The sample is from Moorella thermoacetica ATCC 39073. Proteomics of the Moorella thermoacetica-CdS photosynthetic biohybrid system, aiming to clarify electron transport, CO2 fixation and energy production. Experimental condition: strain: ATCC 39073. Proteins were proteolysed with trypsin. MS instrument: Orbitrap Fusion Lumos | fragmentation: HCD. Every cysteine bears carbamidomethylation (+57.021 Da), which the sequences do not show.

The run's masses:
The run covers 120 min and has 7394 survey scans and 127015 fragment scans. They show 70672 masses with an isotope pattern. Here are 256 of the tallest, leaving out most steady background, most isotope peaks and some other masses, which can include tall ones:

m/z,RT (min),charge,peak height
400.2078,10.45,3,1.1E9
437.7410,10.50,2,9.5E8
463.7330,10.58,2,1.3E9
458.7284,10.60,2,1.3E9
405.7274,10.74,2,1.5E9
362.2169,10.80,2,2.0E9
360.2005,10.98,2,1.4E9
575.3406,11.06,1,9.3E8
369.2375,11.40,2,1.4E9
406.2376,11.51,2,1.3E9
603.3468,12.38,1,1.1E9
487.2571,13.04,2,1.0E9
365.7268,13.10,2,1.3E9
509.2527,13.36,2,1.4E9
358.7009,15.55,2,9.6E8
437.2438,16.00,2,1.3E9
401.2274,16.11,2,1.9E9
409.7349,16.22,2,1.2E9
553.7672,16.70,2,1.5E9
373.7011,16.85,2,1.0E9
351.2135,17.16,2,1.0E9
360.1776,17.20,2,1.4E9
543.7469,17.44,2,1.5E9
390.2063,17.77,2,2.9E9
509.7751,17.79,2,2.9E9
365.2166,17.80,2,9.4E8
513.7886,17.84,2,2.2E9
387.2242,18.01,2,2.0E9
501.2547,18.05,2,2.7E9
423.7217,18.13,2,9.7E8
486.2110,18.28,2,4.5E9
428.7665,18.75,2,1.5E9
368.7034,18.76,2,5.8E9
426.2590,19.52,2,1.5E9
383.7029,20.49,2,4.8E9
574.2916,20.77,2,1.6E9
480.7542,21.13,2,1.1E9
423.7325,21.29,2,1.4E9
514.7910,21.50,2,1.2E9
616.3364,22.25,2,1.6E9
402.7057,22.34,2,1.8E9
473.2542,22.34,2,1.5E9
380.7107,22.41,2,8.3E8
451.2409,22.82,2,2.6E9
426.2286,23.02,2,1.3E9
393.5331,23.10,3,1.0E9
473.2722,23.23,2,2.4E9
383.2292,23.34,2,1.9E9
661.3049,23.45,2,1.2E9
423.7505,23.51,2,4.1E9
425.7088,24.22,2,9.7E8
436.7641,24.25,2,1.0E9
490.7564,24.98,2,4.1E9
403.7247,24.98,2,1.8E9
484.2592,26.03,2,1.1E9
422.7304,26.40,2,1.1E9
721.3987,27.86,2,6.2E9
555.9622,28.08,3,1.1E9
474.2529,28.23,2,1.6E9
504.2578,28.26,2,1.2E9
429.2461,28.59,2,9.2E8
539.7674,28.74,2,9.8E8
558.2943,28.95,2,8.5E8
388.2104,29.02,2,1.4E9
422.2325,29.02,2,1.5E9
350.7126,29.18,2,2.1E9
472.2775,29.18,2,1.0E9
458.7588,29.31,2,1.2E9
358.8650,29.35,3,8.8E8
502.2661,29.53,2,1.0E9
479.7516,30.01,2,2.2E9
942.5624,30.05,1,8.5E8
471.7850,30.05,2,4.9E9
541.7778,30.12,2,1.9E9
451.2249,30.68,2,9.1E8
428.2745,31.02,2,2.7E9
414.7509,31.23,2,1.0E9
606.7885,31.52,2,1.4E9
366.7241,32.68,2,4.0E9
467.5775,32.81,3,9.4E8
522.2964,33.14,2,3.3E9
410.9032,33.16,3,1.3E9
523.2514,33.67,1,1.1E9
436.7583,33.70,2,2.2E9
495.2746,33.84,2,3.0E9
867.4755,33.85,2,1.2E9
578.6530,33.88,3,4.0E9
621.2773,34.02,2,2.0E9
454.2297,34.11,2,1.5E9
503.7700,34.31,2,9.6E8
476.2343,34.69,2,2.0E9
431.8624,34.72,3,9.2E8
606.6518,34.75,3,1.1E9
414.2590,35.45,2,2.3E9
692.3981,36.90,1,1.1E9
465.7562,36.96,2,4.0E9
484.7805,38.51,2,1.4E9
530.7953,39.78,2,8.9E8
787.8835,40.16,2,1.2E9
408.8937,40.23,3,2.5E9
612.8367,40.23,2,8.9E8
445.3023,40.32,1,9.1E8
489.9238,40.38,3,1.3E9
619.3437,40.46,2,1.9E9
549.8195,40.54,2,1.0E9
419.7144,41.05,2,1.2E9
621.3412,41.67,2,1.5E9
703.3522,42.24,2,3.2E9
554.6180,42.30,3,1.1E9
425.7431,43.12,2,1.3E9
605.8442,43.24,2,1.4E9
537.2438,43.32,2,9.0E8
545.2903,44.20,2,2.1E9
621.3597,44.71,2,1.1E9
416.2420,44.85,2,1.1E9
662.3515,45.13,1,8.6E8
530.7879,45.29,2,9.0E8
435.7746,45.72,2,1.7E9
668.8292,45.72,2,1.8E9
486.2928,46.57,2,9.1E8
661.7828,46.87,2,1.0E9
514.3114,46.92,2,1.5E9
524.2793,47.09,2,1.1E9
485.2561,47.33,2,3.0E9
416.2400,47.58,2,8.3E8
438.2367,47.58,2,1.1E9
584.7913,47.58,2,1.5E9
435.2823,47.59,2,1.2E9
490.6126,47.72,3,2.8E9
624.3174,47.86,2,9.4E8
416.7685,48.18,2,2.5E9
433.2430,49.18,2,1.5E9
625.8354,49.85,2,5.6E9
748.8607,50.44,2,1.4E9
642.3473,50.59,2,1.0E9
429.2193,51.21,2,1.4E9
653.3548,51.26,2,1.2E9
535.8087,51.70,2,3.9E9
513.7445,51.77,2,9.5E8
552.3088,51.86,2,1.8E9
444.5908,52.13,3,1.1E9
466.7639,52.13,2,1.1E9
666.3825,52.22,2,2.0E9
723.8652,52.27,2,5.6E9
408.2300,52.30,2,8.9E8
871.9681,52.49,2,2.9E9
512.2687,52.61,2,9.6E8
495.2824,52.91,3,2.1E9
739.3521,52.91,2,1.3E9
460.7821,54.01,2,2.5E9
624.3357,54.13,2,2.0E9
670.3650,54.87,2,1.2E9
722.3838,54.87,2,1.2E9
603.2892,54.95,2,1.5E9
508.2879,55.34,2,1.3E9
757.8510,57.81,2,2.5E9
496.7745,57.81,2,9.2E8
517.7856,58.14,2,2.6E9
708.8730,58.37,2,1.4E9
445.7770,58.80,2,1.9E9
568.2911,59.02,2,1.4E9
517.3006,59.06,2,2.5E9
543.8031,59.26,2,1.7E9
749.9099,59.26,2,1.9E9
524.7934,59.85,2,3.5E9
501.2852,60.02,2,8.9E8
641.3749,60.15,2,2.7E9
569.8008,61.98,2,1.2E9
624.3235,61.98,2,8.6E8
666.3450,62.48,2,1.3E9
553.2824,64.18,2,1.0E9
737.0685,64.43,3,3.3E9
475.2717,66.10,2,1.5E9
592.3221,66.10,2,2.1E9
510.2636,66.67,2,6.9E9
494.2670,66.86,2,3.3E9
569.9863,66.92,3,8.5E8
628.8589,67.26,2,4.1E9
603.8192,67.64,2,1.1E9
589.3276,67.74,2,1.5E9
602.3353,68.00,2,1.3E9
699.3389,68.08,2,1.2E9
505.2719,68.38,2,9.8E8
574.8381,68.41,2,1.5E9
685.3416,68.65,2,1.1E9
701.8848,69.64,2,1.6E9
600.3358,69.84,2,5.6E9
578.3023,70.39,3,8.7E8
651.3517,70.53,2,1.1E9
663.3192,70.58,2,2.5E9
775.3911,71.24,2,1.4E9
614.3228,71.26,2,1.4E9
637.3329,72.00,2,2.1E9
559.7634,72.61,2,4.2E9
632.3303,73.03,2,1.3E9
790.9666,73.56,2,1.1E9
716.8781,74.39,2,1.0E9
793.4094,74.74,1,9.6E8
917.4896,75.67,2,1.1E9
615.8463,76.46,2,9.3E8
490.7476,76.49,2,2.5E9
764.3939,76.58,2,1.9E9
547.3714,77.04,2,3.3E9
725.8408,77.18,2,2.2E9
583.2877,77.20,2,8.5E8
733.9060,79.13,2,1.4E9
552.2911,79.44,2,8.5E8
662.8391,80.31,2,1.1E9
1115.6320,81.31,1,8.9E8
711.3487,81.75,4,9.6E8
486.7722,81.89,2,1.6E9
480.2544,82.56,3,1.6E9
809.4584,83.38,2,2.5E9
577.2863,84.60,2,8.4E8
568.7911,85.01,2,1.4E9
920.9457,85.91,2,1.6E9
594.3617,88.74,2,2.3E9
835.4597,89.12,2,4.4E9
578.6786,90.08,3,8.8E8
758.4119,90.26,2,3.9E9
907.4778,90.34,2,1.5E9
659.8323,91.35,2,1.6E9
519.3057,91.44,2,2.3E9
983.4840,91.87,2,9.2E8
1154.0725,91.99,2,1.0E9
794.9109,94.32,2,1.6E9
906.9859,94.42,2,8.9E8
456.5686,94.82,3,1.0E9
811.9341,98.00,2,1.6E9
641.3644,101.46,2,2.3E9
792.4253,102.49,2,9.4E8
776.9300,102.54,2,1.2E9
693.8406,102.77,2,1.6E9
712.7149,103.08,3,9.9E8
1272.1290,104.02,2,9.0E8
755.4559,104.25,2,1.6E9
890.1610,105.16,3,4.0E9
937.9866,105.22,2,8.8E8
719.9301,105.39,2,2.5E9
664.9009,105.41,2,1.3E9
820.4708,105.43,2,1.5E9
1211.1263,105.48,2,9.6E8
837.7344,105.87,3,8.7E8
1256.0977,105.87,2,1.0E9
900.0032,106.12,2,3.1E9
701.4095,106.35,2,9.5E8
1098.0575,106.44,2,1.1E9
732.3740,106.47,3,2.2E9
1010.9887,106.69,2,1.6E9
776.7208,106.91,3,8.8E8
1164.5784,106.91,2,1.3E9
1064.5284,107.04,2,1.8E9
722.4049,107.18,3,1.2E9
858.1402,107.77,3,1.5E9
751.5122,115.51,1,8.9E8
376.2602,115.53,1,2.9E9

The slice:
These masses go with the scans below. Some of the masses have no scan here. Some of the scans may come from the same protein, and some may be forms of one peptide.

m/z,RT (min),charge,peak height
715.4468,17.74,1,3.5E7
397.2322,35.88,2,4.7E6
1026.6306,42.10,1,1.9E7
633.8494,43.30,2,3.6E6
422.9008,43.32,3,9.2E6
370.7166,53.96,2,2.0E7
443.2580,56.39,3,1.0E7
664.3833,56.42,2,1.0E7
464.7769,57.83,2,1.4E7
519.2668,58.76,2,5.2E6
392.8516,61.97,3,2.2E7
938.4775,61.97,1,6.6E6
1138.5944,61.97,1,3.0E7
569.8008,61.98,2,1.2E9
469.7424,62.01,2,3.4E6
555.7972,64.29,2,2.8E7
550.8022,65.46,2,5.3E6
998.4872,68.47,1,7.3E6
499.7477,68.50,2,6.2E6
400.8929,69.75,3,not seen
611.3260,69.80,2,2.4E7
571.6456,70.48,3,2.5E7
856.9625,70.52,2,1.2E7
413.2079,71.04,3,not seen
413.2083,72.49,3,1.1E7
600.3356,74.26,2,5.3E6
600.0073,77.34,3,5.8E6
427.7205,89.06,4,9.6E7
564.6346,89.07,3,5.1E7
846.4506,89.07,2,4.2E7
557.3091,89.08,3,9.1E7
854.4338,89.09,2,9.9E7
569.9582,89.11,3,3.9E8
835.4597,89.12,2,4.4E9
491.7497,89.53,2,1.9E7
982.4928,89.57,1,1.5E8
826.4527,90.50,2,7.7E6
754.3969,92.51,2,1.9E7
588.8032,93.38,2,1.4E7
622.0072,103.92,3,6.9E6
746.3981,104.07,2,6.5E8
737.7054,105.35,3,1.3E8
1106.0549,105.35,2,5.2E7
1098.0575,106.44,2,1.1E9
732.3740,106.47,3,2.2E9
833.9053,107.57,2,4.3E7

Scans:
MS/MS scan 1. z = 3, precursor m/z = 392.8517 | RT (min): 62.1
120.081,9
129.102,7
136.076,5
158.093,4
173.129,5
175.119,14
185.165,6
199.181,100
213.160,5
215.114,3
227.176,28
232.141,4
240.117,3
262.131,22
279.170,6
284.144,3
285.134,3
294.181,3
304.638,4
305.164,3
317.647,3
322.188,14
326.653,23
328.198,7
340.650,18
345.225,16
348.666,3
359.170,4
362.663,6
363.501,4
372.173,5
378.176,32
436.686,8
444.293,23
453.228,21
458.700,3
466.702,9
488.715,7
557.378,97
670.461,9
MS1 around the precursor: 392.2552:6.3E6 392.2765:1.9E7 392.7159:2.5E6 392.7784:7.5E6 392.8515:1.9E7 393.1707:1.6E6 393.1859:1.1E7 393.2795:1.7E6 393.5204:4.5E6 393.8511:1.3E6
Annotated peaks: 175.119 = y1, 322.188 = y2, 453.228 = y3, 488.715 = y8^2, 359.170 = y9^3, 158.093 = y1-NH3, 305.164 = y2-NH3, 173.129 = a2, 120.081 = imm F
Best candidate: TVVTGVEMFR with a calcium ion in place of two protons (+37.947 Da); the site is not settled
Certainty: low, 40%
Other candidates: none of these, low, 60%
Protein: Elongation factor Tu (tuf, Q2RFP5), if the peptide is right

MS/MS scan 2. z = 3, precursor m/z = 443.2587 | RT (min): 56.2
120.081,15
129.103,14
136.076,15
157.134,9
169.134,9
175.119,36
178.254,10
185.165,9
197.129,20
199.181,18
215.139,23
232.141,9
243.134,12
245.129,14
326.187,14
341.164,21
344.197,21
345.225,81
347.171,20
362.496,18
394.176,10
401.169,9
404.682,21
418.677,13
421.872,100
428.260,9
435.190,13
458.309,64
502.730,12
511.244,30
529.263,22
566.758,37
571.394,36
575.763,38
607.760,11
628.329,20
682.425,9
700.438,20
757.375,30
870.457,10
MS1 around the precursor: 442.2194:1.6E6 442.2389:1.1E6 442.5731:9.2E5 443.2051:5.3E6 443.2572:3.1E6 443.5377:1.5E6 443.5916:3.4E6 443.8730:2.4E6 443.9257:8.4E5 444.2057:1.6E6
Annotated peaks: 175.119 = y1, 345.225 = y3, 458.309 = y4, 571.394 = y5, 700.438 = y6, 529.263 = b5, 628.329 = b6, 757.375 = b7, 870.457 = b8, 682.425 = y6-H2O, 401.169 = internal VGDE
Best candidate: KVGDEVEIIGLR
Certainty: very high, 99%
Protein: Elongation factor Tu (tuf, Q2RFP5)

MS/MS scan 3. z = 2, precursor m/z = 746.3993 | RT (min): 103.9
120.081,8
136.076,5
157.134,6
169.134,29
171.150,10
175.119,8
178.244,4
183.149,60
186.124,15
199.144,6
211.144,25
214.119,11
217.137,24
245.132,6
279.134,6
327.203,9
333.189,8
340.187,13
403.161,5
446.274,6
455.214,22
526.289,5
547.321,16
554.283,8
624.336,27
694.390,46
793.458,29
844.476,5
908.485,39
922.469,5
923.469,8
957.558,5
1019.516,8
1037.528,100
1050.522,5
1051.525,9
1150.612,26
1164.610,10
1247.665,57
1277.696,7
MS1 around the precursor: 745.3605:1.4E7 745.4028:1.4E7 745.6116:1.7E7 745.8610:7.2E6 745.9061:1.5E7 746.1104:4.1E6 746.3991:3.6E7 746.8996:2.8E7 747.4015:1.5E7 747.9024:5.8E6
Annotated peaks: 175.119 = y1, 333.189 = y3, 446.274 = y4, 547.321 = y5, 694.390 = y6, 793.458 = y7, 908.485 = y8, 1037.528 = y9, 1150.612 = y10, 1247.665 = y11, 624.336 = y11^2, 245.132 = b2, 1019.516 = y9-H2O, 217.137 = a2, 183.149 = internal PI-CO, 211.144 = internal PI, 340.187 = internal PIE, 455.214 = internal PIED, 554.283 = internal PIEDV, 120.081 = imm F
Best candidate: LMPIEDVFTITGR
Certainty: very high, 99%
Protein: Elongation factor Tu (tuf, Q2RFP5)

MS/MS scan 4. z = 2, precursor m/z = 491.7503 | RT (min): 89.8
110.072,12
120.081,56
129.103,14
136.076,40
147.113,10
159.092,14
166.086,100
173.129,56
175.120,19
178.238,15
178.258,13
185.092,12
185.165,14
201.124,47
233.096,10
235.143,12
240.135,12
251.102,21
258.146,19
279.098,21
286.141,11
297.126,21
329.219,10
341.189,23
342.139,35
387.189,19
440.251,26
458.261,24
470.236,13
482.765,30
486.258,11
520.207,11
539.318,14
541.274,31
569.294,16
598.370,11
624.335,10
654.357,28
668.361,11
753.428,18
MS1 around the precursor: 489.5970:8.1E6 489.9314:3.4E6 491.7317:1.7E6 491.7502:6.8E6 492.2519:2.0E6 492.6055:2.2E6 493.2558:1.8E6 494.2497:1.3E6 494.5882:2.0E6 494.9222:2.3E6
Annotated peaks: 166.086 = y1, 297.126 = y2, 201.124 = b2, 458.261 = b5, 440.251 = b5-H2O, 539.318 = b6-H2O, 668.361 = b7-H2O, 173.129 = a2, 240.135 = internal VTG-H2O, 258.146 = internal VTG, 286.141 = internal GVE, 387.189 = internal TGVE, 120.081 = imm F
Best candidate: TVVTGVEMF
Certainty: very high, 99%
Protein: Elongation factor Tu (tuf, Q2RFP5)

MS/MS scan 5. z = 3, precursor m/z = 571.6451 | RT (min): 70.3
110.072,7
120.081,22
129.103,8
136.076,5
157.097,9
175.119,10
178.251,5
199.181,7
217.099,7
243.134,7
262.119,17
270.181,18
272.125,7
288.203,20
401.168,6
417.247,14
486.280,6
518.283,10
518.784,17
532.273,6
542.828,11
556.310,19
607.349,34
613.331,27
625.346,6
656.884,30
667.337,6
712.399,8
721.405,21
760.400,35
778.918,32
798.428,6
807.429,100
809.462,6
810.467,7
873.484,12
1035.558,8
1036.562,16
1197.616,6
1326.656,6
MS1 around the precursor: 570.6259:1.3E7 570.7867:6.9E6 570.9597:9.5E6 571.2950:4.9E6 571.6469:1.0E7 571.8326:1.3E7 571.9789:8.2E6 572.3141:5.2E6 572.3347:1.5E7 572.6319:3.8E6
Annotated peaks: 175.119 = y1, 288.203 = y2, 417.247 = y3, 532.273 = y4, 542.828 = y9^2, 607.349 = y10^2, 656.884 = y11^2, 721.405 = y12^2, 778.918 = y13^2, 807.429 = y14^2, 157.097 = b2, 272.125 = b3, 401.168 = b4, 712.399 = y12-H2O^2, 798.428 = y14-H2O^2, 129.103 = a2, 243.134 = internal EI
Best candidate: VGDEVEIIGLRDEIR
Certainty: very high, 99%
Protein: Elongation factor Tu (tuf, Q2RFP5)
Apparently also in the isolation window: GVLLFGPPGTGK [z=2] - 270.181 = b3, 556.310 = y6, 613.331 = y7, 760.400 = y8, 873.484 = y9

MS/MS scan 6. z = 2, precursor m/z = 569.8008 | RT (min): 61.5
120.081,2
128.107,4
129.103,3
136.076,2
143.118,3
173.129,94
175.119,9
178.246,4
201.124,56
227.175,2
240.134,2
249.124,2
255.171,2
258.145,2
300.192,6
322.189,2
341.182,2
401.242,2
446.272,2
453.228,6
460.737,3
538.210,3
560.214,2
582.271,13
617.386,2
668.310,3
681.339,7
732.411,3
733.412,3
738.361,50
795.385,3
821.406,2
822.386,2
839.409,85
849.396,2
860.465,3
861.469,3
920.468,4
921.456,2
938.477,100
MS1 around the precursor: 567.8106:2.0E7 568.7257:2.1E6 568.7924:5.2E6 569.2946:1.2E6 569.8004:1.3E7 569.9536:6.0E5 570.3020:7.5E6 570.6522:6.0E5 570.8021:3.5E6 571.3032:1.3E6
Compared with scan 4, the neutral mass is about 156.10 Da heavier. Shared peaks include that scan's b2. Shifted by that mass: that scan's y1 to 322.189 (y2 here), y2 to 453.228 (y3 here).
Annotated peaks: 175.119 = y1, 322.189 = y2, 453.228 = y3, 582.271 = y4, 681.339 = y5, 738.361 = y6, 839.409 = y7, 938.477 = y8, 201.124 = b2, 300.192 = b3, 401.242 = b4, 821.406 = y7-H2O, 822.386 = y7-NH3, 920.468 = y8-H2O, 921.456 = y8-NH3, 460.737 = y8-H2O^2, 173.129 = a2, 240.134 = internal VTG-H2O, 258.145 = internal VTG, 120.081 = imm F
Best candidate: TVVTGVEMFR
Certainty: very high, 99%
Protein: Elongation factor Tu (tuf, Q2RFP5)

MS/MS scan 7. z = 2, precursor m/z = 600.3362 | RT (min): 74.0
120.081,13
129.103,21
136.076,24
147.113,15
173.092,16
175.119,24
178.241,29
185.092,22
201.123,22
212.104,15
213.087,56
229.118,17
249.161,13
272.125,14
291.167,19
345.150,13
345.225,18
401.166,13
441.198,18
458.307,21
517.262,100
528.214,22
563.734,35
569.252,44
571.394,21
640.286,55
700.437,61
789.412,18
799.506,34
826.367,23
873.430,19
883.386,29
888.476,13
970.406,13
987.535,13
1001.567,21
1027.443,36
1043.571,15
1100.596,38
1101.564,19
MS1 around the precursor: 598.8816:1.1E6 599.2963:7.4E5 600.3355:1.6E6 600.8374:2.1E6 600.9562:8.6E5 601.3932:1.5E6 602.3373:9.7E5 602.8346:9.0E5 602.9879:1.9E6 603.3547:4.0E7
Compared with scan 2, this peptide measures about 128.10 Da lighter. The peaks in common include scan 2's y1, y3, y4, y5 and y6. Moved by the same mass: that scan's b5 to 401.166 (b4 here).
Annotated peaks: 175.119 = y1, 345.225 = y3, 458.307 = y4, 571.394 = y5, 700.437 = y6, 799.506 = y7, 1043.571 = y9, 1100.596 = y10, 272.125 = b3, 401.166 = b4, 129.103 = a2
Best candidate: VGDEVEIIGLR
Certainty: very high, 99%
Protein: Elongation factor Tu (tuf, Q2RFP5)

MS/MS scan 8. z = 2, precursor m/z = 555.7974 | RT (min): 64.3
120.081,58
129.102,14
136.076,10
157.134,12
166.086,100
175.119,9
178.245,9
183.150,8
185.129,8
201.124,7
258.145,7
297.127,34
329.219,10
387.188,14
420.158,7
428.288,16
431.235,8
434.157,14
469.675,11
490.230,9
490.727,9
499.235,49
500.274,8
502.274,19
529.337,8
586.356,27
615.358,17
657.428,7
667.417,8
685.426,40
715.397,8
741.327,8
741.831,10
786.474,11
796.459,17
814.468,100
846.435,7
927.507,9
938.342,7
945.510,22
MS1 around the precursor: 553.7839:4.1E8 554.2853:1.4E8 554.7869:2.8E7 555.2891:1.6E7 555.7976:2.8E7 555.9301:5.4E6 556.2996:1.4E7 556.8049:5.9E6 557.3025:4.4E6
Relative to scan 4, the neutral mass is about 128.09 Da heavier. Shared peaks include that scan's y1 and y2. Moved by the same mass: scan 4's b2 to 329.219 (b3 here), b5 to 586.356 (b6 here).
Annotated peaks: 166.086 = y1, 297.127 = y2, 329.219 = b3, 428.288 = b4, 529.337 = b5, 586.356 = b6, 685.426 = b7, 814.468 = b8, 945.510 = b9, 667.417 = b7-H2O, 796.459 = b8-H2O, 927.507 = b9-H2O, 657.428 = a7, 786.474 = a8, 201.124 = internal TV, 258.145 = internal VTG, 387.188 = internal TGVE, 120.081 = imm F
Best candidate: KTVVTGVEMF
Certainty: very high, 99%
Protein: Elongation factor Tu (tuf, Q2RFP5)

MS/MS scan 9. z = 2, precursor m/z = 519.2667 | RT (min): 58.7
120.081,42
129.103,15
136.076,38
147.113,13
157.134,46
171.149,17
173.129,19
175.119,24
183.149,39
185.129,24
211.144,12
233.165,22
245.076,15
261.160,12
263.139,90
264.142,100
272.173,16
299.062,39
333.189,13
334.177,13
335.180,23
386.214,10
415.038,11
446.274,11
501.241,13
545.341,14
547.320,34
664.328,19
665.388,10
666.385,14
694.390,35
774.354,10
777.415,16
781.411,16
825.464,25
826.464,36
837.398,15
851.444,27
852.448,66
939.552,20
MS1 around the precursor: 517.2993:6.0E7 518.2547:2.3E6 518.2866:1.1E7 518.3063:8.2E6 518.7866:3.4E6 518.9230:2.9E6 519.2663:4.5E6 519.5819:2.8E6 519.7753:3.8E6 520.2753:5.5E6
Relative to scan 3, the neutral mass is about 454.27 Da lighter. Recurring here: that scan's y1, y3, y4, y5 and y6.
Annotated peaks: 175.119 = y1, 333.189 = y3, 446.274 = y4, 547.320 = y5, 694.390 = y6, 245.076 = b2, 120.081 = imm F
Best candidate: EDVFTITGR
Certainty: very high, 99%
Protein: Elongation factor Tu (tuf, Q2RFP5)

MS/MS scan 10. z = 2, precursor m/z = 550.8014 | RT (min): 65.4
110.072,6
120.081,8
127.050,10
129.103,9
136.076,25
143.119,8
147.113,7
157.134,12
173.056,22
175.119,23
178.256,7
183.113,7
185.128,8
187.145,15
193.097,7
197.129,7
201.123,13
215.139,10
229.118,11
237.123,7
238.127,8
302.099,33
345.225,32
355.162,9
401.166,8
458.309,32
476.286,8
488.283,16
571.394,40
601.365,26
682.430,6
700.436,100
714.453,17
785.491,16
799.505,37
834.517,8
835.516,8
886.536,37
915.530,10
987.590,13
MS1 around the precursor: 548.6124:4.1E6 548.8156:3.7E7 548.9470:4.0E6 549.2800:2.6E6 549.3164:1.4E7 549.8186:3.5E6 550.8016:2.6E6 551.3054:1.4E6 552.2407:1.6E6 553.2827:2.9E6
Compared with scan 7, this peptide measures about 99.07 Da lighter. The peaks in common include that scan's y1, y3, y4, y5, y6 and y7. Shifted by that mass: scan 7's b3 to 173.056 (b2 here), b4 to 302.099 (b3 here).
Annotated peaks: 175.119 = y1, 345.225 = y3, 458.309 = y4, 571.394 = y5, 700.436 = y6, 799.505 = y7, 173.056 = b2, 302.099 = b3, 401.166 = b4, 682.430 = y6-H2O, 201.123 = internal EV-CO, 229.118 = internal EV
Best candidate: GDEVEIIGLR
Certainty: very high, 99%
Protein: Elongation factor Tu (tuf, Q2RFP5)

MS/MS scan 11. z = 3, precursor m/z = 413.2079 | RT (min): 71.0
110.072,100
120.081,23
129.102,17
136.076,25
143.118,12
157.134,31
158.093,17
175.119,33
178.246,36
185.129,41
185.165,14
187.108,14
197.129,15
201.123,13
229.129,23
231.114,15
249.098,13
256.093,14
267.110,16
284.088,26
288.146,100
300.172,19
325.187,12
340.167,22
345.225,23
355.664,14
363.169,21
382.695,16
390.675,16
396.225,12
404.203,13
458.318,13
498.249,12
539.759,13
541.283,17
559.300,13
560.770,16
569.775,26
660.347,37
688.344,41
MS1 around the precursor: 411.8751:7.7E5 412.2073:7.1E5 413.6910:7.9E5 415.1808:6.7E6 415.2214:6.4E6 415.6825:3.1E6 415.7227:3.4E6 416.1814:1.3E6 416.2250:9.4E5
Annotated peaks: 175.119 = y1, 345.225 = y3, 458.318 = y4, 569.775 = y10^2, 158.093 = y1-NH3, 560.770 = y10-H2O^2, 129.102 = a2
Best candidate: VGDEVEIIGLR + a calcium ion in place of two protons (+37.947 Da) (site open)
Certainty: low, 40%
Other candidates: none of these, low, 60%
Protein: Elongation factor Tu (tuf, Q2RFP5), if the peptide is right

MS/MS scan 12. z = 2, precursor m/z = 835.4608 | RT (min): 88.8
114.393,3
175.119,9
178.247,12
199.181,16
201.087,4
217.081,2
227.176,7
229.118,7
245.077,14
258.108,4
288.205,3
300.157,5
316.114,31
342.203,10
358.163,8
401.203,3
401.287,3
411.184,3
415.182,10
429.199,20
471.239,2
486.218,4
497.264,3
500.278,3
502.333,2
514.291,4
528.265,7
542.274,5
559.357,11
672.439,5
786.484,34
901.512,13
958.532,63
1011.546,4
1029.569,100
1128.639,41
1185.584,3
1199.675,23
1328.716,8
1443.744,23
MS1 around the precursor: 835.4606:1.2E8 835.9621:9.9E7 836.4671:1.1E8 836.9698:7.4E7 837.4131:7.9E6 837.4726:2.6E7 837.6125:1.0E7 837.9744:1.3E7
Annotated peaks: 175.119 = y1, 288.205 = y2, 401.287 = y3, 502.333 = y4, 559.357 = y5, 672.439 = y6, 786.484 = y7, 901.512 = y8, 958.532 = y9, 1029.569 = y10, 1128.639 = y11, 1199.675 = y12, 1328.716 = y13, 1443.744 = y14, 227.176 = b2, 342.203 = b3, 199.181 = a2, 201.087 = internal EA, 217.081 = internal DE-CO, 229.118 = internal LD, 245.077 = internal DE, 300.157 = internal EAV, 316.114 = internal DEA, 358.163 = internal LDE, 415.182 = internal DEAV, 429.199 = internal LDEA
Best candidate: ILDEAVAGDNIGTLLR
Certainty: very high, 99%
Protein: Elongation factor Tu (tuf, Q2RFP5)

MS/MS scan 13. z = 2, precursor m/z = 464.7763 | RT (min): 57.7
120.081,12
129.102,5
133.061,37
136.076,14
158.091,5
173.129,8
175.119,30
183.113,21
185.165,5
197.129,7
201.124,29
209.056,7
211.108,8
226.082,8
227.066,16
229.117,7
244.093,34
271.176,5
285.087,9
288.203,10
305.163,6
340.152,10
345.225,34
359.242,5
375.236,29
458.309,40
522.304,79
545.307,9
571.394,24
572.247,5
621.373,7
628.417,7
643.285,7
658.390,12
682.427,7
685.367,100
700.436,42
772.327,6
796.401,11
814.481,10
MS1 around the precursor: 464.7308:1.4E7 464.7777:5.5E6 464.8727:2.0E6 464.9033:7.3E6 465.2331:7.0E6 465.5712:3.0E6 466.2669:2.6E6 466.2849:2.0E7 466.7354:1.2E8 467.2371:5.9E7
Compared with scan 10, the neutral mass is about 172.05 Da lighter. Recurring here: scan 10's y1, y3, y4, y5 and y6. Shifted by that mass: scan 10's b4 to 229.117 (b2 here).
Annotated peaks: 175.119 = y1, 288.203 = y2, 345.225 = y3, 458.309 = y4, 571.394 = y5, 700.436 = y6, 229.117 = b2, 158.091 = y1-NH3, 271.176 = y2-NH3, 682.427 = y6-H2O, 211.108 = b2-H2O, 340.152 = b3-H2O, 201.124 = a2
Best candidate: EVEIIGLR
Certainty: very high, 99%
Protein: Elongation factor Tu (tuf, Q2RFP5)

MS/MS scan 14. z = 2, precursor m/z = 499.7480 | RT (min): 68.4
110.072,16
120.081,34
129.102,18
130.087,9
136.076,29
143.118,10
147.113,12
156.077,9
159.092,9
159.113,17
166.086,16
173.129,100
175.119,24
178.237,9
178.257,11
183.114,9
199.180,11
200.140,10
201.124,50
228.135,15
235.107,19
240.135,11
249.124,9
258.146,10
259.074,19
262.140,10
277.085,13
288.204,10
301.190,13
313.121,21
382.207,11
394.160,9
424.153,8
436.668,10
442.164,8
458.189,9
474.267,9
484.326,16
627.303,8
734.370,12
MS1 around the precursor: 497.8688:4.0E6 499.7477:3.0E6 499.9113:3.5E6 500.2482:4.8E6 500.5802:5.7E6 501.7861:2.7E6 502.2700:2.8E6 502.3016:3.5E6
Relative to scan 4, the neutral mass is about 16.00 Da heavier. Recurring here: that scan's b2 and y1. Shifted by that mass: that scan's y2 to 313.121.
Annotated peaks: 166.086 = y1, 313.121 = y2, 442.164 = y3, 201.124 = b2, 249.124 = y2-CH4SO, 424.153 = y3-H2O, 734.370 = y7-CH4SO, 183.114 = b2-H2O, 173.129 = a2, 240.135 = internal VTG-H2O, 258.146 = internal VTG, 120.081 = imm F
Best candidate: TVVTGVEM(+15.99)F
Certainty: very high, 99%
Protein: Elongation factor Tu (tuf, Q2RFP5)

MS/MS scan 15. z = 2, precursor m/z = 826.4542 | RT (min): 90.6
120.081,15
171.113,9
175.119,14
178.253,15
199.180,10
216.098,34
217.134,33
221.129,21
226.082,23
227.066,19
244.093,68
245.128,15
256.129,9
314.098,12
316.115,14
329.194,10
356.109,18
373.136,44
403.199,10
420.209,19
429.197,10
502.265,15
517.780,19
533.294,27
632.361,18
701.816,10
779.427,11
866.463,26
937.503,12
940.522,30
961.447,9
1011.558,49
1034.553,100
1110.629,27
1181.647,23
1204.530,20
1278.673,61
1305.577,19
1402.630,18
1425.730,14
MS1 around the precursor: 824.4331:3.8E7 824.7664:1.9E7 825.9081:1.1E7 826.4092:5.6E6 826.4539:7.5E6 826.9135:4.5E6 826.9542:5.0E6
Annotated peaks: 175.119 = y1, 940.522 = y9, 1011.558 = y10, 1110.629 = y11, 1425.730 = y14, 199.180 = a2, 244.093 = internal AGD, 316.115 = internal DEA, 429.197 = internal LDEA
Best candidate: ILDEAVAGDNIGT(-18.01)LLR
Certainty: very low, 20%
Other candidates: ILDEAVAGD(-18.01)NIGTLLR, very low, 15%; none of these, moderate, 65%
The doubt is over which residue is modified.
Protein: Elongation factor Tu (tuf, Q2RFP5), if the peptide is right

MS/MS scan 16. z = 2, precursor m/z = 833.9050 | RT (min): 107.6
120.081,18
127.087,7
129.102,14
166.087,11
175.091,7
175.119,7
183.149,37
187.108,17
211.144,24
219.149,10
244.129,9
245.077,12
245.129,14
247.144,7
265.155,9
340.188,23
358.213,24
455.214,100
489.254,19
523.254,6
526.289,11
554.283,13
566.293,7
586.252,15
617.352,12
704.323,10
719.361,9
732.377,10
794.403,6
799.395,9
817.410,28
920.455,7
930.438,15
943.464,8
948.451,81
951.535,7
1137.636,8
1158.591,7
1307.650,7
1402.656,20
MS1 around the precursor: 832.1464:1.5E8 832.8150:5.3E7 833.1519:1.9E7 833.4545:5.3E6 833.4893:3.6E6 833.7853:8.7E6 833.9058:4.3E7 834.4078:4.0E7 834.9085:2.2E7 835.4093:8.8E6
Annotated peaks: 166.087 = y1, 265.155 = y2, 719.361 = y6, 704.323 = b6, 817.410 = b7, 948.451 = b8, 523.254 = b9^2, 1158.591 = b10, 1402.656 = b12, 247.144 = y2-H2O, 799.395 = b7-H2O, 930.438 = b8-H2O, 920.455 = a8, 340.188 = internal PIE, 358.213 = internal PFL, 455.214 = internal PIED, 489.254 = internal PFLM, 554.283 = internal PIEDV, 120.081 = imm F
Best candidate: DTDKPFLMPIEDVF
Certainty: very high, 99%
Protein: Elongation factor Tu (tuf, Q2RFP5)

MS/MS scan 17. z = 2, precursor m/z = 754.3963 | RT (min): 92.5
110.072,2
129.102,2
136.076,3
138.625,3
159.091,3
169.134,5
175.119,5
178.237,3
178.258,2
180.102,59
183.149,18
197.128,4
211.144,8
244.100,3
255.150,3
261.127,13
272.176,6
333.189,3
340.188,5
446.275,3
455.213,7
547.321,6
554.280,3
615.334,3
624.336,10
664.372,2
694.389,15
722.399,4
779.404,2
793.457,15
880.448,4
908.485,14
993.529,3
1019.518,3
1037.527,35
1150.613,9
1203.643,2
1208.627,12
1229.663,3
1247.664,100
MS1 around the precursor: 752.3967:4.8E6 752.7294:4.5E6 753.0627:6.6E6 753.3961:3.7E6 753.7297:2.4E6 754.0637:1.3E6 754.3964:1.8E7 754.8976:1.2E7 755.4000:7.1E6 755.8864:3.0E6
Against scan 3, the neutral mass is about 15.99 Da heavier. Shared peaks include scan 3's y5, y6, y7, y8, y9, y10, y11 and y11^2. Shifted by that mass: that scan's b2 to 261.127.
Annotated peaks: 175.119 = y1, 333.189 = y3, 446.275 = y4, 547.321 = y5, 694.389 = y6, 793.457 = y7, 908.485 = y8, 1037.527 = y9, 1150.613 = y10, 1247.664 = y11, 624.336 = y11^2, 261.127 = b2, 1019.518 = y9-H2O, 1229.663 = y11-H2O, 615.334 = y11-H2O^2, 197.128 = b2-CH4SO, 722.399 = precursor-CH4SO^2, 183.149 = internal PI-CO, 211.144 = internal PI, 340.188 = internal PIE, 455.213 = internal PIED, 554.280 = internal PIEDV
Best candidate: LM(+15.99)PIEDVFTITGR
Certainty: very high, 99%
Protein: Elongation factor Tu (tuf, Q2RFP5)

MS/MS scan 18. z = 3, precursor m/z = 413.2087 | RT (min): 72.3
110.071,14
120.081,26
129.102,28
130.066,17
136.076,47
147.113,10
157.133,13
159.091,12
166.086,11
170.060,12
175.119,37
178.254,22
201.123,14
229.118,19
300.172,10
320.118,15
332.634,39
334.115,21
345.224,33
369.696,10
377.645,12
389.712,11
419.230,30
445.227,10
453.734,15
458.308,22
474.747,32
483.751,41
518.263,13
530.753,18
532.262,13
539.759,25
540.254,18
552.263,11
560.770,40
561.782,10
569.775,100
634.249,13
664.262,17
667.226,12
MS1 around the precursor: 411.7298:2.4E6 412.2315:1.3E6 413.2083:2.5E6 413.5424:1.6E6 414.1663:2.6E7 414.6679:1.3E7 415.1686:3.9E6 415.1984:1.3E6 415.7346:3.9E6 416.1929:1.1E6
Against scan 7, the neutral mass is about 37.95 Da heavier. The peaks in common include scan 7's y1, y3 and y4.
Annotated peaks: 175.119 = y1, 345.224 = y3, 458.308 = y4, 369.696 = y6^2, 419.230 = y7^2, 483.751 = y8^2, 569.775 = y10^2, 667.226 = b6, 474.747 = y8-H2O^2, 532.262 = y9-H2O^2, 560.770 = y10-H2O^2, 129.102 = a2, 201.123 = internal EV-CO, 229.118 = internal EV
Best candidate: VGDEVEIIGLR and a calcium ion in place of two protons (+37.947 Da), position not fixed by the fragments
Certainty: high, 90%
Protein: Elongation factor Tu (tuf, Q2RFP5)

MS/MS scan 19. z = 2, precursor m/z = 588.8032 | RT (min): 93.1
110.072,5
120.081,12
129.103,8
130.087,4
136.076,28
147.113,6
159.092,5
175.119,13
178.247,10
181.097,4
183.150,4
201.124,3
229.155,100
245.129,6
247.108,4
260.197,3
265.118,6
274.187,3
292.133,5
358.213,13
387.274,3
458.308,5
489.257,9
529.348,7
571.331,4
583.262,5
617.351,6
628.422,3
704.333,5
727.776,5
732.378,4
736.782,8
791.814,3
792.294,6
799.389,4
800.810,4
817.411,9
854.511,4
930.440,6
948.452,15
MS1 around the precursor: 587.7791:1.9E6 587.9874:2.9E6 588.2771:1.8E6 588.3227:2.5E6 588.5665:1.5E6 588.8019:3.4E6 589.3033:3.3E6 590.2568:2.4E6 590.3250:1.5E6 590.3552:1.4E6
Against scan 16, this peptide measures about 490.20 Da lighter. The peaks in common include that scan's b6, b7 and b8. Moved by the same mass: scan 16's y6 to 229.155 (y2 here).
Annotated peaks: 229.155 = y2, 704.333 = b6, 817.411 = b7, 948.452 = b8, 799.389 = b7-H2O, 930.440 = b8-H2O, 245.129 = internal PF, 358.213 = internal PFL, 489.257 = internal PFLM, 120.081 = imm F
Best candidate: DTDKPFLMPI
Certainty: low, 60%
Other candidates: none of these, low, 40%
Protein: Elongation factor Tu (tuf, Q2RFP5), if the peptide is right

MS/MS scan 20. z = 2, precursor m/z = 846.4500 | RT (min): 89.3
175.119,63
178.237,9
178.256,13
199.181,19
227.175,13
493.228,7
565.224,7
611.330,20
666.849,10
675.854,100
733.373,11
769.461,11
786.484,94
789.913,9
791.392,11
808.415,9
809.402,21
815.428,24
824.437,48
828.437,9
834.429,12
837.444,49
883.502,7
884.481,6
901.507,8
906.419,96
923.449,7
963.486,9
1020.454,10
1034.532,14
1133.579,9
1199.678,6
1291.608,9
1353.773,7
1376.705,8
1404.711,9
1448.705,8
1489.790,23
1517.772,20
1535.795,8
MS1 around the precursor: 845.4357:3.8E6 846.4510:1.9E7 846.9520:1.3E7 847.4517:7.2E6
Compared with scan 12, the neutral mass is about 21.98 Da heavier. Recurring here: scan 12's b2, y1, y7, y8 and y12.
Annotated peaks: 175.119 = y1, 786.484 = y7, 901.507 = y8, 1199.678 = y12, 733.373 = y14^2, 789.913 = y15^2, 227.175 = b2, 493.228 = b4, 791.392 = b8, 906.419 = b9, 1020.454 = b10, 1291.608 = b13, 1404.711 = b14, 1517.772 = b15, 769.461 = y7-NH3, 883.502 = y8-H2O, 884.481 = y8-NH3, 1448.705 = y14-NH3, 199.181 = a2, 1376.705 = a14, 1489.790 = a15, 837.444 = precursor-H2O^2
Best candidate: ILDEAVAGDNIGTLLR and a sodium ion in place of a proton (+21.982 Da), position not fixed by the fragments
Certainty: high, 90%
Protein: Elongation factor Tu (tuf, Q2RFP5)

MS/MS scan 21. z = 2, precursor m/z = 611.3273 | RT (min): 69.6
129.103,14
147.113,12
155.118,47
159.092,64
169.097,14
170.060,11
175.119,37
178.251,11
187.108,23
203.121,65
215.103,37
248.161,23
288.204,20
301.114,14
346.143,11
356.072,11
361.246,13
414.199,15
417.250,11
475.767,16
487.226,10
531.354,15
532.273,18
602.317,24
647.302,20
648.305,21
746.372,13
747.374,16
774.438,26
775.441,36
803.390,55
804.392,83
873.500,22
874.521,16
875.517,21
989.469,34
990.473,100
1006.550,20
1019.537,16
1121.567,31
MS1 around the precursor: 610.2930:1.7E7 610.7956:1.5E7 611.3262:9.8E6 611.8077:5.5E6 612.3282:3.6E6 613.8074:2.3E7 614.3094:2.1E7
Annotated peaks: nothing assigned
Best candidate: no confident match

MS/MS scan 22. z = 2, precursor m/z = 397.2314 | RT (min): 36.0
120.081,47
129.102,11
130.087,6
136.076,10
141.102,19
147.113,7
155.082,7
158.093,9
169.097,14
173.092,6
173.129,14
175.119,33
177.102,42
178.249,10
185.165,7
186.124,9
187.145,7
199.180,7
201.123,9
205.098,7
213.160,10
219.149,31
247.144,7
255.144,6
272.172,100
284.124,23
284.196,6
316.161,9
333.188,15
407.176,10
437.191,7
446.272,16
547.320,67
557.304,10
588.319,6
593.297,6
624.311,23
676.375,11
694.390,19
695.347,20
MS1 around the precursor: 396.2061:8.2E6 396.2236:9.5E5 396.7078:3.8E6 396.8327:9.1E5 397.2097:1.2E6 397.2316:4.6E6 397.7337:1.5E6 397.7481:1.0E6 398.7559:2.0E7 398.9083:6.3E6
Relative to scan 9, the neutral mass is about 244.07 Da lighter. Recurring here: that scan's y1, y3, y4, y5 and y6.
Annotated peaks: 175.119 = y1, 333.188 = y3, 446.272 = y4, 547.320 = y5, 694.390 = y6, 247.144 = b2, 158.093 = y1-NH3, 316.161 = y3-NH3, 676.375 = y6-H2O, 219.149 = a2, 120.081 = imm F
Best candidate: VFTITGR
Certainty: very high, 99%
Protein: Elongation factor Tu (tuf, Q2RFP5)

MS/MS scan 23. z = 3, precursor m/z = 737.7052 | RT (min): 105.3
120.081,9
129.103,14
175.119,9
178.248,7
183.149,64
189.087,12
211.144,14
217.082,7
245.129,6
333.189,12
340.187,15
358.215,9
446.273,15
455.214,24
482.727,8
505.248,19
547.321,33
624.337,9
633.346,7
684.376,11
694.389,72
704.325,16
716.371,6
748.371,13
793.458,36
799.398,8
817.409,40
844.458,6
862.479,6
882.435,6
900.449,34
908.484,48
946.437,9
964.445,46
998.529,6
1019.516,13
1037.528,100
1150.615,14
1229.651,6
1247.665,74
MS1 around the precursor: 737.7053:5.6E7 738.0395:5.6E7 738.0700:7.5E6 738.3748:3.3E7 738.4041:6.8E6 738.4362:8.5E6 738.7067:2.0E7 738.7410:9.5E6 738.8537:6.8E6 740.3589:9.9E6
Compared with scan 17, this peptide measures about 703.32 Da heavier. Recurring here: scan 17's y5, y6, y7, y8, y9, y10, y11 and y11^2. Moved by the same mass: scan 17's b2 to 964.445 (b8 here).
Annotated peaks: 175.119 = y1, 333.189 = y3, 446.273 = y4, 547.321 = y5, 694.389 = y6, 793.458 = y7, 908.484 = y8, 1037.528 = y9, 1150.615 = y10, 1247.665 = y11, 624.337 = y11^2, 217.082 = b2, 704.325 = b6, 817.409 = b7, 964.445 = b8, 482.727 = b8^2, 1019.516 = y9-H2O, 1229.651 = y11-H2O, 799.398 = b7-H2O, 900.449 = b8-CH4SO, 946.437 = b8-H2O, 189.087 = a2, 716.371 = precursor-CH4SO^3, 183.149 = internal PI-CO, 211.144 = internal PI, 245.129 = internal PF, 340.187 = internal PIE, 358.215 = internal PFL, 455.214 = internal PIED, 505.248 = internal PFLM(+15.99), 120.081 = imm F
Best candidate: DTDKPFLM(+15.99)PIEDVFTITGR
Certainty: very high, 99%
Protein: Elongation factor Tu (tuf, Q2RFP5)

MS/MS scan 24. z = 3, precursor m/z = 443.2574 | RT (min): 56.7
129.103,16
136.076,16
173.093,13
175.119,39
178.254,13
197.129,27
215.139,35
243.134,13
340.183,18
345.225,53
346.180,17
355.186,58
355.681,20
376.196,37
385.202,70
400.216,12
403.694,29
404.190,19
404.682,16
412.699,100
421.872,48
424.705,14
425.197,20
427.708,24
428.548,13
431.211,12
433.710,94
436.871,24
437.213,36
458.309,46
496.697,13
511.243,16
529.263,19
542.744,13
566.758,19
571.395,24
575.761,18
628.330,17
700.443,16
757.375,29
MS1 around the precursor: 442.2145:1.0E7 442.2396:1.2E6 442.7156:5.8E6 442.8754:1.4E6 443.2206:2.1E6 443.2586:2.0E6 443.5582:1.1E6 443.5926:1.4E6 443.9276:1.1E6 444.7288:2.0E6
Same precursor as scan 2. Recurring here: that scan's b5, b6, b7, y1, y3, y4, y5 and y6.
Annotated peaks: 175.119 = y1, 345.225 = y3, 458.309 = y4, 571.395 = y5, 700.443 = y6, 400.216 = b4, 529.263 = b5, 628.330 = b6, 757.375 = b7
Best candidate: KVGDEVEIIGLR
Certainty: very high, 99%
Protein: Elongation factor Tu (tuf, Q2RFP5)

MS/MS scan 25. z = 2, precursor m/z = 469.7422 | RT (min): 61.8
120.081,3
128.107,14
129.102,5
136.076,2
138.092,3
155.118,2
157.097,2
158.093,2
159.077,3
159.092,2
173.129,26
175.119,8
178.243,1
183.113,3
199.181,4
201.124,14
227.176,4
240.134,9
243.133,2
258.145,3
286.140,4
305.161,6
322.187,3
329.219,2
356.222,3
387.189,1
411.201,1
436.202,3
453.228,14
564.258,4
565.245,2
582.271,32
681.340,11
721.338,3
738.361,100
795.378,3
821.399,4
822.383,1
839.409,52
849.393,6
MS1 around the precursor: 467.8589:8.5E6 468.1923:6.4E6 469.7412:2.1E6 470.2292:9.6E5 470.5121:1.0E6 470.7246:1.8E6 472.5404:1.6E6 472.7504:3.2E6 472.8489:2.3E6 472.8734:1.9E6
Relative to scan 6, the neutral mass is about 200.12 Da lighter. The two peak together, so the shorter may have broken off the longer in the ion source. Shared peaks include that scan's y1, y2, y3, y4, y5, y6 and y7. Shifted by that mass: scan 6's b4 to 201.124 (b2 here).
Annotated peaks: 175.119 = y1, 322.187 = y2, 453.228 = y3, 582.271 = y4, 681.340 = y5, 738.361 = y6, 839.409 = y7, 201.124 = b2, 258.145 = b3, 158.093 = y1-NH3, 305.161 = y2-NH3, 436.202 = y3-NH3, 564.258 = y4-H2O, 565.245 = y4-NH3, 721.338 = y6-NH3, 821.399 = y7-H2O, 822.383 = y7-NH3, 411.201 = y7-H2O^2, 183.113 = b2-H2O, 240.134 = b3-H2O, 173.129 = a2, 129.102 = internal GV-CO, 157.097 = internal GV, 159.077 = internal TG, 286.140 = internal GVE, 387.189 = internal TGVE, 120.081 = imm F
Best candidate: VTGVEMFR
Certainty: very high, 99%
Protein: Elongation factor Tu (tuf, Q2RFP5)

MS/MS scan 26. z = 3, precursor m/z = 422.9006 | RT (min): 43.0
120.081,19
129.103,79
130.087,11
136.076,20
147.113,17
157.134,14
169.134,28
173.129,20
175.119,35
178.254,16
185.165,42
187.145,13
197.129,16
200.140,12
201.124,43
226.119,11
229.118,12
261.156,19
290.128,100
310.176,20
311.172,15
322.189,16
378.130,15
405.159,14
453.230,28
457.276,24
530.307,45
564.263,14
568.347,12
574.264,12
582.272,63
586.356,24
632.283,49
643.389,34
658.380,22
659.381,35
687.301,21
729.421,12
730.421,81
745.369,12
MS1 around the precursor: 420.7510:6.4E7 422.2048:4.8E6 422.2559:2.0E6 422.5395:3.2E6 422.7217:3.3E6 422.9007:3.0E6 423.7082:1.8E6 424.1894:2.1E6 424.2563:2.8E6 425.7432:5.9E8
Compared with scan 6, the neutral mass is about 128.09 Da heavier. The peaks in common include scan 6's y1, y2, y3 and y4.
Annotated peaks: 175.119 = y1, 322.189 = y2, 453.230 = y3, 582.272 = y4, 586.356 = b6, 564.263 = y4-H2O, 568.347 = b6-H2O, 120.081 = imm F
Best candidate: KTVVTGVEMFR
Certainty: very high, 99%
Protein: Elongation factor Tu (tuf, Q2RFP5)

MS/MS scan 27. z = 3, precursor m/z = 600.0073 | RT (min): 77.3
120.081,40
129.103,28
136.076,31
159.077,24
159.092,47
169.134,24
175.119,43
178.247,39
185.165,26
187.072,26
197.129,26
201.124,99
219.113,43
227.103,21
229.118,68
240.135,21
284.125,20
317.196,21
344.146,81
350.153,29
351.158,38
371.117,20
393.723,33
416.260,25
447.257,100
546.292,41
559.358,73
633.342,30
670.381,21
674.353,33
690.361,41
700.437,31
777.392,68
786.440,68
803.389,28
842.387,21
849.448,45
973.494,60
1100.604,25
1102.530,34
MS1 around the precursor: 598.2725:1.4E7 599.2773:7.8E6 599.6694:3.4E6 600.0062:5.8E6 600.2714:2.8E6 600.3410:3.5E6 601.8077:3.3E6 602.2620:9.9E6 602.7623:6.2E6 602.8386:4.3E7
Annotated peaks: 175.119 = y1, 559.358 = y5, 670.381 = b6, 169.134 = b3-H2O^2, 690.361 = b14-H2O^2
Best candidate: KILDEAVAGDNIGTLLR
Certainty: low, 60%
Other candidates: none of these, low, 40%
Protein: Elongation factor Tu (tuf, Q2RFP5), if the peptide is right

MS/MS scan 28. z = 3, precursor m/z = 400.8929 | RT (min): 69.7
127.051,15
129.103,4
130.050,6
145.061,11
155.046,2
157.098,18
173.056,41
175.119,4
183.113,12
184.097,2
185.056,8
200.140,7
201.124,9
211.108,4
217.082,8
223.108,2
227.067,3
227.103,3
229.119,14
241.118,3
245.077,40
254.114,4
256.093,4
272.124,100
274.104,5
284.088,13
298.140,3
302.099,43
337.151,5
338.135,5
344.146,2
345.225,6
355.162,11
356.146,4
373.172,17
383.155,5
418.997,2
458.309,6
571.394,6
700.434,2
Annotated peaks: 175.119 = y1, 345.225 = y3, 458.309 = y4, 571.394 = y5, 700.434 = y6, 157.098 = b2, 272.124 = b3, 254.114 = b3-H2O, 383.155 = b4-H2O, 129.103 = a2, 284.088 = internal GDE-H2O, 302.099 = internal GDE, 344.146 = internal DEV
Best candidate: VGDEVEIIGLR with an M+1 precursor
Certainty: very high, 99%
Protein: Elongation factor Tu (tuf, Q2RFP5)

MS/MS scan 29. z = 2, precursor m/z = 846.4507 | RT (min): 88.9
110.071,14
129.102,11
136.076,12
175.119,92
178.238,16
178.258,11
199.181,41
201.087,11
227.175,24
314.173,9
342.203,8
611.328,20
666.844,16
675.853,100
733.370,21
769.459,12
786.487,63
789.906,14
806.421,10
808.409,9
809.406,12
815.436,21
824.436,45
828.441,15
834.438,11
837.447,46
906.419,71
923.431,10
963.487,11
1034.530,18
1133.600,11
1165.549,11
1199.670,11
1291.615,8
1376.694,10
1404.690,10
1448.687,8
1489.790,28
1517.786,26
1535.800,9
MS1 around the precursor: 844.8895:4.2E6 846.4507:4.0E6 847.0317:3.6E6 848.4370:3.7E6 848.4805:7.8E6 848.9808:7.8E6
Same precursor as scan 20 and at about the same time. A modification may sit on another residue here, which would move the fragments between the two sites. The peaks in common include scan 20's b13, b14, b15, y1, y7, y12, y14^2 and y15^2.
Annotated peaks: 175.119 = y1, 786.487 = y7, 1199.670 = y12, 675.853 = y13^2, 733.370 = y14^2, 789.906 = y15^2, 227.175 = b2, 342.203 = b3, 906.419 = b9, 1291.615 = b13, 1404.690 = b14, 1517.786 = b15, 769.459 = y7-NH3, 666.844 = y13-H2O^2, 1448.687 = y14-NH3, 199.181 = a2, 1489.790 = a15, 837.447 = precursor-H2O^2
Best candidate: ILDEAVAGDNIGTLLR with a sodium ion in place of a proton (+21.982 Da); the site is not settled
Certainty: high, 90%
Protein: Elongation factor Tu (tuf, Q2RFP5)

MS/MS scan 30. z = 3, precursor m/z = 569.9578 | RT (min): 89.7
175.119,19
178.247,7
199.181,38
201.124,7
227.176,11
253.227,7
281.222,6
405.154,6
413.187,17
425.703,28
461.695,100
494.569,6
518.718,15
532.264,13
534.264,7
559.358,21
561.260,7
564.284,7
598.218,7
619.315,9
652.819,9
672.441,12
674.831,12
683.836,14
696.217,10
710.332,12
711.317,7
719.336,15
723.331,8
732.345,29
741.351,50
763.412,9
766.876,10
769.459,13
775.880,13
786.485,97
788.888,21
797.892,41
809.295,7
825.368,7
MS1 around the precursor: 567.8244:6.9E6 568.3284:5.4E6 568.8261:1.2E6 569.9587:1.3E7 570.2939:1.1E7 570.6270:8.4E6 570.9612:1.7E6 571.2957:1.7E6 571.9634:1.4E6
Compared with scan 12, this peptide measures about 37.94 Da heavier. Shared peaks include scan 12's b2, y1, y5, y6 and y7.
Annotated peaks: 175.119 = y1, 559.358 = y5, 672.441 = y6, 786.485 = y7, 534.264 = y10^2, 619.315 = y12^2, 683.836 = y13^2, 741.351 = y14^2, 494.569 = y14^3, 797.892 = y15^2, 532.264 = y15^3, 227.176 = b2, 769.459 = y7-NH3, 674.831 = y13-H2O^2, 732.345 = y14-H2O^2, 788.888 = y15-H2O^2, 199.181 = a2, 564.284 = precursor-NH3^3
Best candidate: ILDEAVAGDNIGTLLR + a calcium ion in place of two protons (+37.947 Da) (site open)
Certainty: high, 90%
Protein: Elongation factor Tu (tuf, Q2RFP5)

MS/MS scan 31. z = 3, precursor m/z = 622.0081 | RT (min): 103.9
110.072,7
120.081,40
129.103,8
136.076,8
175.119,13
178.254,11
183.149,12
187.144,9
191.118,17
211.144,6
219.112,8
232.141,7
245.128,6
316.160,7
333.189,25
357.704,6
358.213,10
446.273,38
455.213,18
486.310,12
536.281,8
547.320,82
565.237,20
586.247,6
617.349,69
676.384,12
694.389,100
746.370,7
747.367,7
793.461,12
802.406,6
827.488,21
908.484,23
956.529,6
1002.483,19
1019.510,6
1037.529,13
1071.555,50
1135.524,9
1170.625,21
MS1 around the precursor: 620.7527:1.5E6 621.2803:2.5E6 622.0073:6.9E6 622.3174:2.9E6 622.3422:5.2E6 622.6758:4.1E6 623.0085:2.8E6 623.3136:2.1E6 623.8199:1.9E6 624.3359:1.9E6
Compared with scan 3, the neutral mass is about 372.22 Da heavier. Recurring here: scan 3's y1, y3, y4, y5, y6, y7, y8 and y9. Moved by the same mass: that scan's b2 to 617.349 (b5 here).
Annotated peaks: 175.119 = y1, 232.141 = y2, 333.189 = y3, 446.273 = y4, 547.320 = y5, 694.389 = y6, 793.461 = y7, 908.484 = y8, 1037.529 = y9, 486.310 = b4, 617.349 = b5, 357.704 = b6^2, 827.488 = b7, 956.529 = b8, 1071.555 = b9, 536.281 = b9^2, 1170.625 = b10, 316.160 = y3-NH3, 676.384 = y6-H2O, 1019.510 = y9-H2O, 183.149 = internal PI-CO, 211.144 = internal PI, 245.128 = internal PF, 358.213 = internal PFL, 455.213 = internal PIED, 120.081 = imm F
Best candidate: KPFLMPIEDVFTITGR
Certainty: very high, 99%
Protein: Elongation factor Tu (tuf, Q2RFP5)

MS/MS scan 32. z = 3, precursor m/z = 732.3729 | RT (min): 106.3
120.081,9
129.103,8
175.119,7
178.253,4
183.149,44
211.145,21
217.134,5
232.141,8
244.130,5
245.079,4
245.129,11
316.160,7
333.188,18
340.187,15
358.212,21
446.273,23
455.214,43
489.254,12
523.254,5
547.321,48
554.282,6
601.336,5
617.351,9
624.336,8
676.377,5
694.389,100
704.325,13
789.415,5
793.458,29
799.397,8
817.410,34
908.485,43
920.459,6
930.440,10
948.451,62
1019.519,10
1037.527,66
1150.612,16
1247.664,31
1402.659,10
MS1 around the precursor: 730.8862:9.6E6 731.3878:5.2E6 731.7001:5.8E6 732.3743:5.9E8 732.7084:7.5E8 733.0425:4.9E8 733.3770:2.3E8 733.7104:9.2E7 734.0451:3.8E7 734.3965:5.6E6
Relative to scan 23, the neutral mass is about 16.00 Da lighter. Shared peaks include scan 23's y5, y6, y7, y8, y9, y10, y11 and y11^2. Shifted by that mass: that scan's b8 to 948.451.
Annotated peaks: 175.119 = y1, 232.141 = y2, 333.188 = y3, 446.273 = y4, 547.321 = y5, 694.389 = y6, 793.458 = y7, 908.485 = y8, 1037.527 = y9, 1150.612 = y10, 1247.664 = y11, 624.336 = y11^2, 704.325 = b6, 817.410 = b7, 948.451 = b8, 523.254 = b9^2, 1402.659 = b12, 316.160 = y3-NH3, 676.377 = y6-H2O, 1019.519 = y9-H2O, 799.397 = b7-H2O, 930.440 = b8-H2O, 789.415 = a7, 920.459 = a8, 183.149 = internal PI-CO, 211.145 = internal PI, 217.134 = internal PF-CO, 244.130 = internal DK, 245.079 = internal ED, 245.129 = internal PF, 340.187 = internal PIE, 358.212 = internal PFL, 455.214 = internal PIED, 489.254 = internal PFLM, 554.282 = internal PIEDV, 120.081 = imm F
Best candidate: DTDKPFLMPIEDVFTITGR
Certainty: very high, 99%
Protein: Elongation factor Tu (tuf, Q2RFP5)

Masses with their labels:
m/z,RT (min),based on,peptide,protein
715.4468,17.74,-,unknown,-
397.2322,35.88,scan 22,VFTITGR,tuf
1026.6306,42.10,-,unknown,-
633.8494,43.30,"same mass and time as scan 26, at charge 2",KTVVTGVEMFR,tuf
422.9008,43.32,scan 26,KTVVTGVEMFR,tuf
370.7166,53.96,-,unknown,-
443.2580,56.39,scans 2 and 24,KVGDEVEIIGLR,tuf
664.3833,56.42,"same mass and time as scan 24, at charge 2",KVGDEVEIIGLR,tuf
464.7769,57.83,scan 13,EVEIIGLR,tuf
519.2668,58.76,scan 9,EDVFTITGR,tuf
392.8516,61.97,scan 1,TVVTGVEMFR with a calcium ion in place of two protons (+37.947 Da); the site is not settled (only a guess),"tuf, if the peptide is right"
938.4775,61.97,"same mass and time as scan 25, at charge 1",VTGVEMFR,tuf
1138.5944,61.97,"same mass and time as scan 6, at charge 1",TVVTGVEMFR,tuf
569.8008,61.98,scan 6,TVVTGVEMFR,tuf
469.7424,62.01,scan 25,VTGVEMFR,tuf
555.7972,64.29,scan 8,KTVVTGVEMF,tuf
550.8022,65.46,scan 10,GDEVEIIGLR,tuf
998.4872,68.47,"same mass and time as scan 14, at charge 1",TVVTGVEM(+15.99)F,tuf
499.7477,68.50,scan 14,TVVTGVEM(+15.99)F,tuf
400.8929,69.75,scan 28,VGDEVEIIGLR with an M+1 precursor,tuf
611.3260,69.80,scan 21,unknown,-
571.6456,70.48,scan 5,VGDEVEIIGLRDEIR,tuf
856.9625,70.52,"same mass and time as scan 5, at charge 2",VGDEVEIIGLRDEIR,tuf
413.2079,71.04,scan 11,"VGDEVEIIGLR, carrying a calcium ion in place of two protons (+37.947 Da) at an undetermined site (only a guess)","tuf, if the peptide is right"
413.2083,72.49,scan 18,VGDEVEIIGLR with a calcium ion in place of two protons (+37.947 Da); the site is not settled,tuf
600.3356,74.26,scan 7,VGDEVEIIGLR,tuf
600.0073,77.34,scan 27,KILDEAVAGDNIGTLLR (uncertain),"tuf, if the peptide is right"
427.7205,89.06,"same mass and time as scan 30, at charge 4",ILDEAVAGDNIGTLLR + a calcium ion in place of two protons (+37.947 Da) (site open),tuf
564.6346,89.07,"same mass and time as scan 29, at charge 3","ILDEAVAGDNIGTLLR plus a sodium ion in place of a proton (+21.982 Da), site not determined",tuf
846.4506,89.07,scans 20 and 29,"ILDEAVAGDNIGTLLR plus a sodium ion in place of a proton (+21.982 Da), site not determined",tuf
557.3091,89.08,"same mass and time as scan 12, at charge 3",ILDEAVAGDNIGTLLR,tuf
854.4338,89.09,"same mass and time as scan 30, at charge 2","ILDEAVAGDNIGTLLR plus a calcium ion in place of two protons (+37.947 Da), site not determined",tuf
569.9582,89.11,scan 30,ILDEAVAGDNIGTLLR with a calcium ion in place of two protons (+37.947 Da); the site is not settled,tuf
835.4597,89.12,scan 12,ILDEAVAGDNIGTLLR,tuf
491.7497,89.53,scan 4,TVVTGVEMF,tuf
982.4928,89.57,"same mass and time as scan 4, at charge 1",TVVTGVEMF,tuf
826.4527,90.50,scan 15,ILDEAVAGDNIGT(-18.01)LLR (only a guess),"tuf, if the peptide is right"
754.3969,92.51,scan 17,LM(+15.99)PIEDVFTITGR,tuf
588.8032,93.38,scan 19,DTDKPFLMPI (uncertain),"tuf, if the peptide is right"
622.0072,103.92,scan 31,KPFLMPIEDVFTITGR,tuf
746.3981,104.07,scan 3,LMPIEDVFTITGR,tuf
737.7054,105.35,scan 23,DTDKPFLM(+15.99)PIEDVFTITGR,tuf
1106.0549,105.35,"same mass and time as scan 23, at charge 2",DTDKPFLM(+15.99)PIEDVFTITGR,tuf
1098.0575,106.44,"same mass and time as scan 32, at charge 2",DTDKPFLMPIEDVFTITGR,tuf
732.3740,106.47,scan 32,DTDKPFLMPIEDVFTITGR,tuf
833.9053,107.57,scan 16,DTDKPFLMPIEDVF,tuf

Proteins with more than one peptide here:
- Scans 2, 3, 4, 5, 6, 7, 8, 9, 10, 12, 13, 14, 16, 17, 18, 20, 22, 23, 24, 25, 26, 28, 29, 30, 31 and 32: 17 peptides of Elongation factor Tu (tuf, Q2RFP5). These scans cover residues 211-229, 243-269 and 271-286 of its 400 residues. Scans 1, 11, 15, 19 and 27 may belong here too.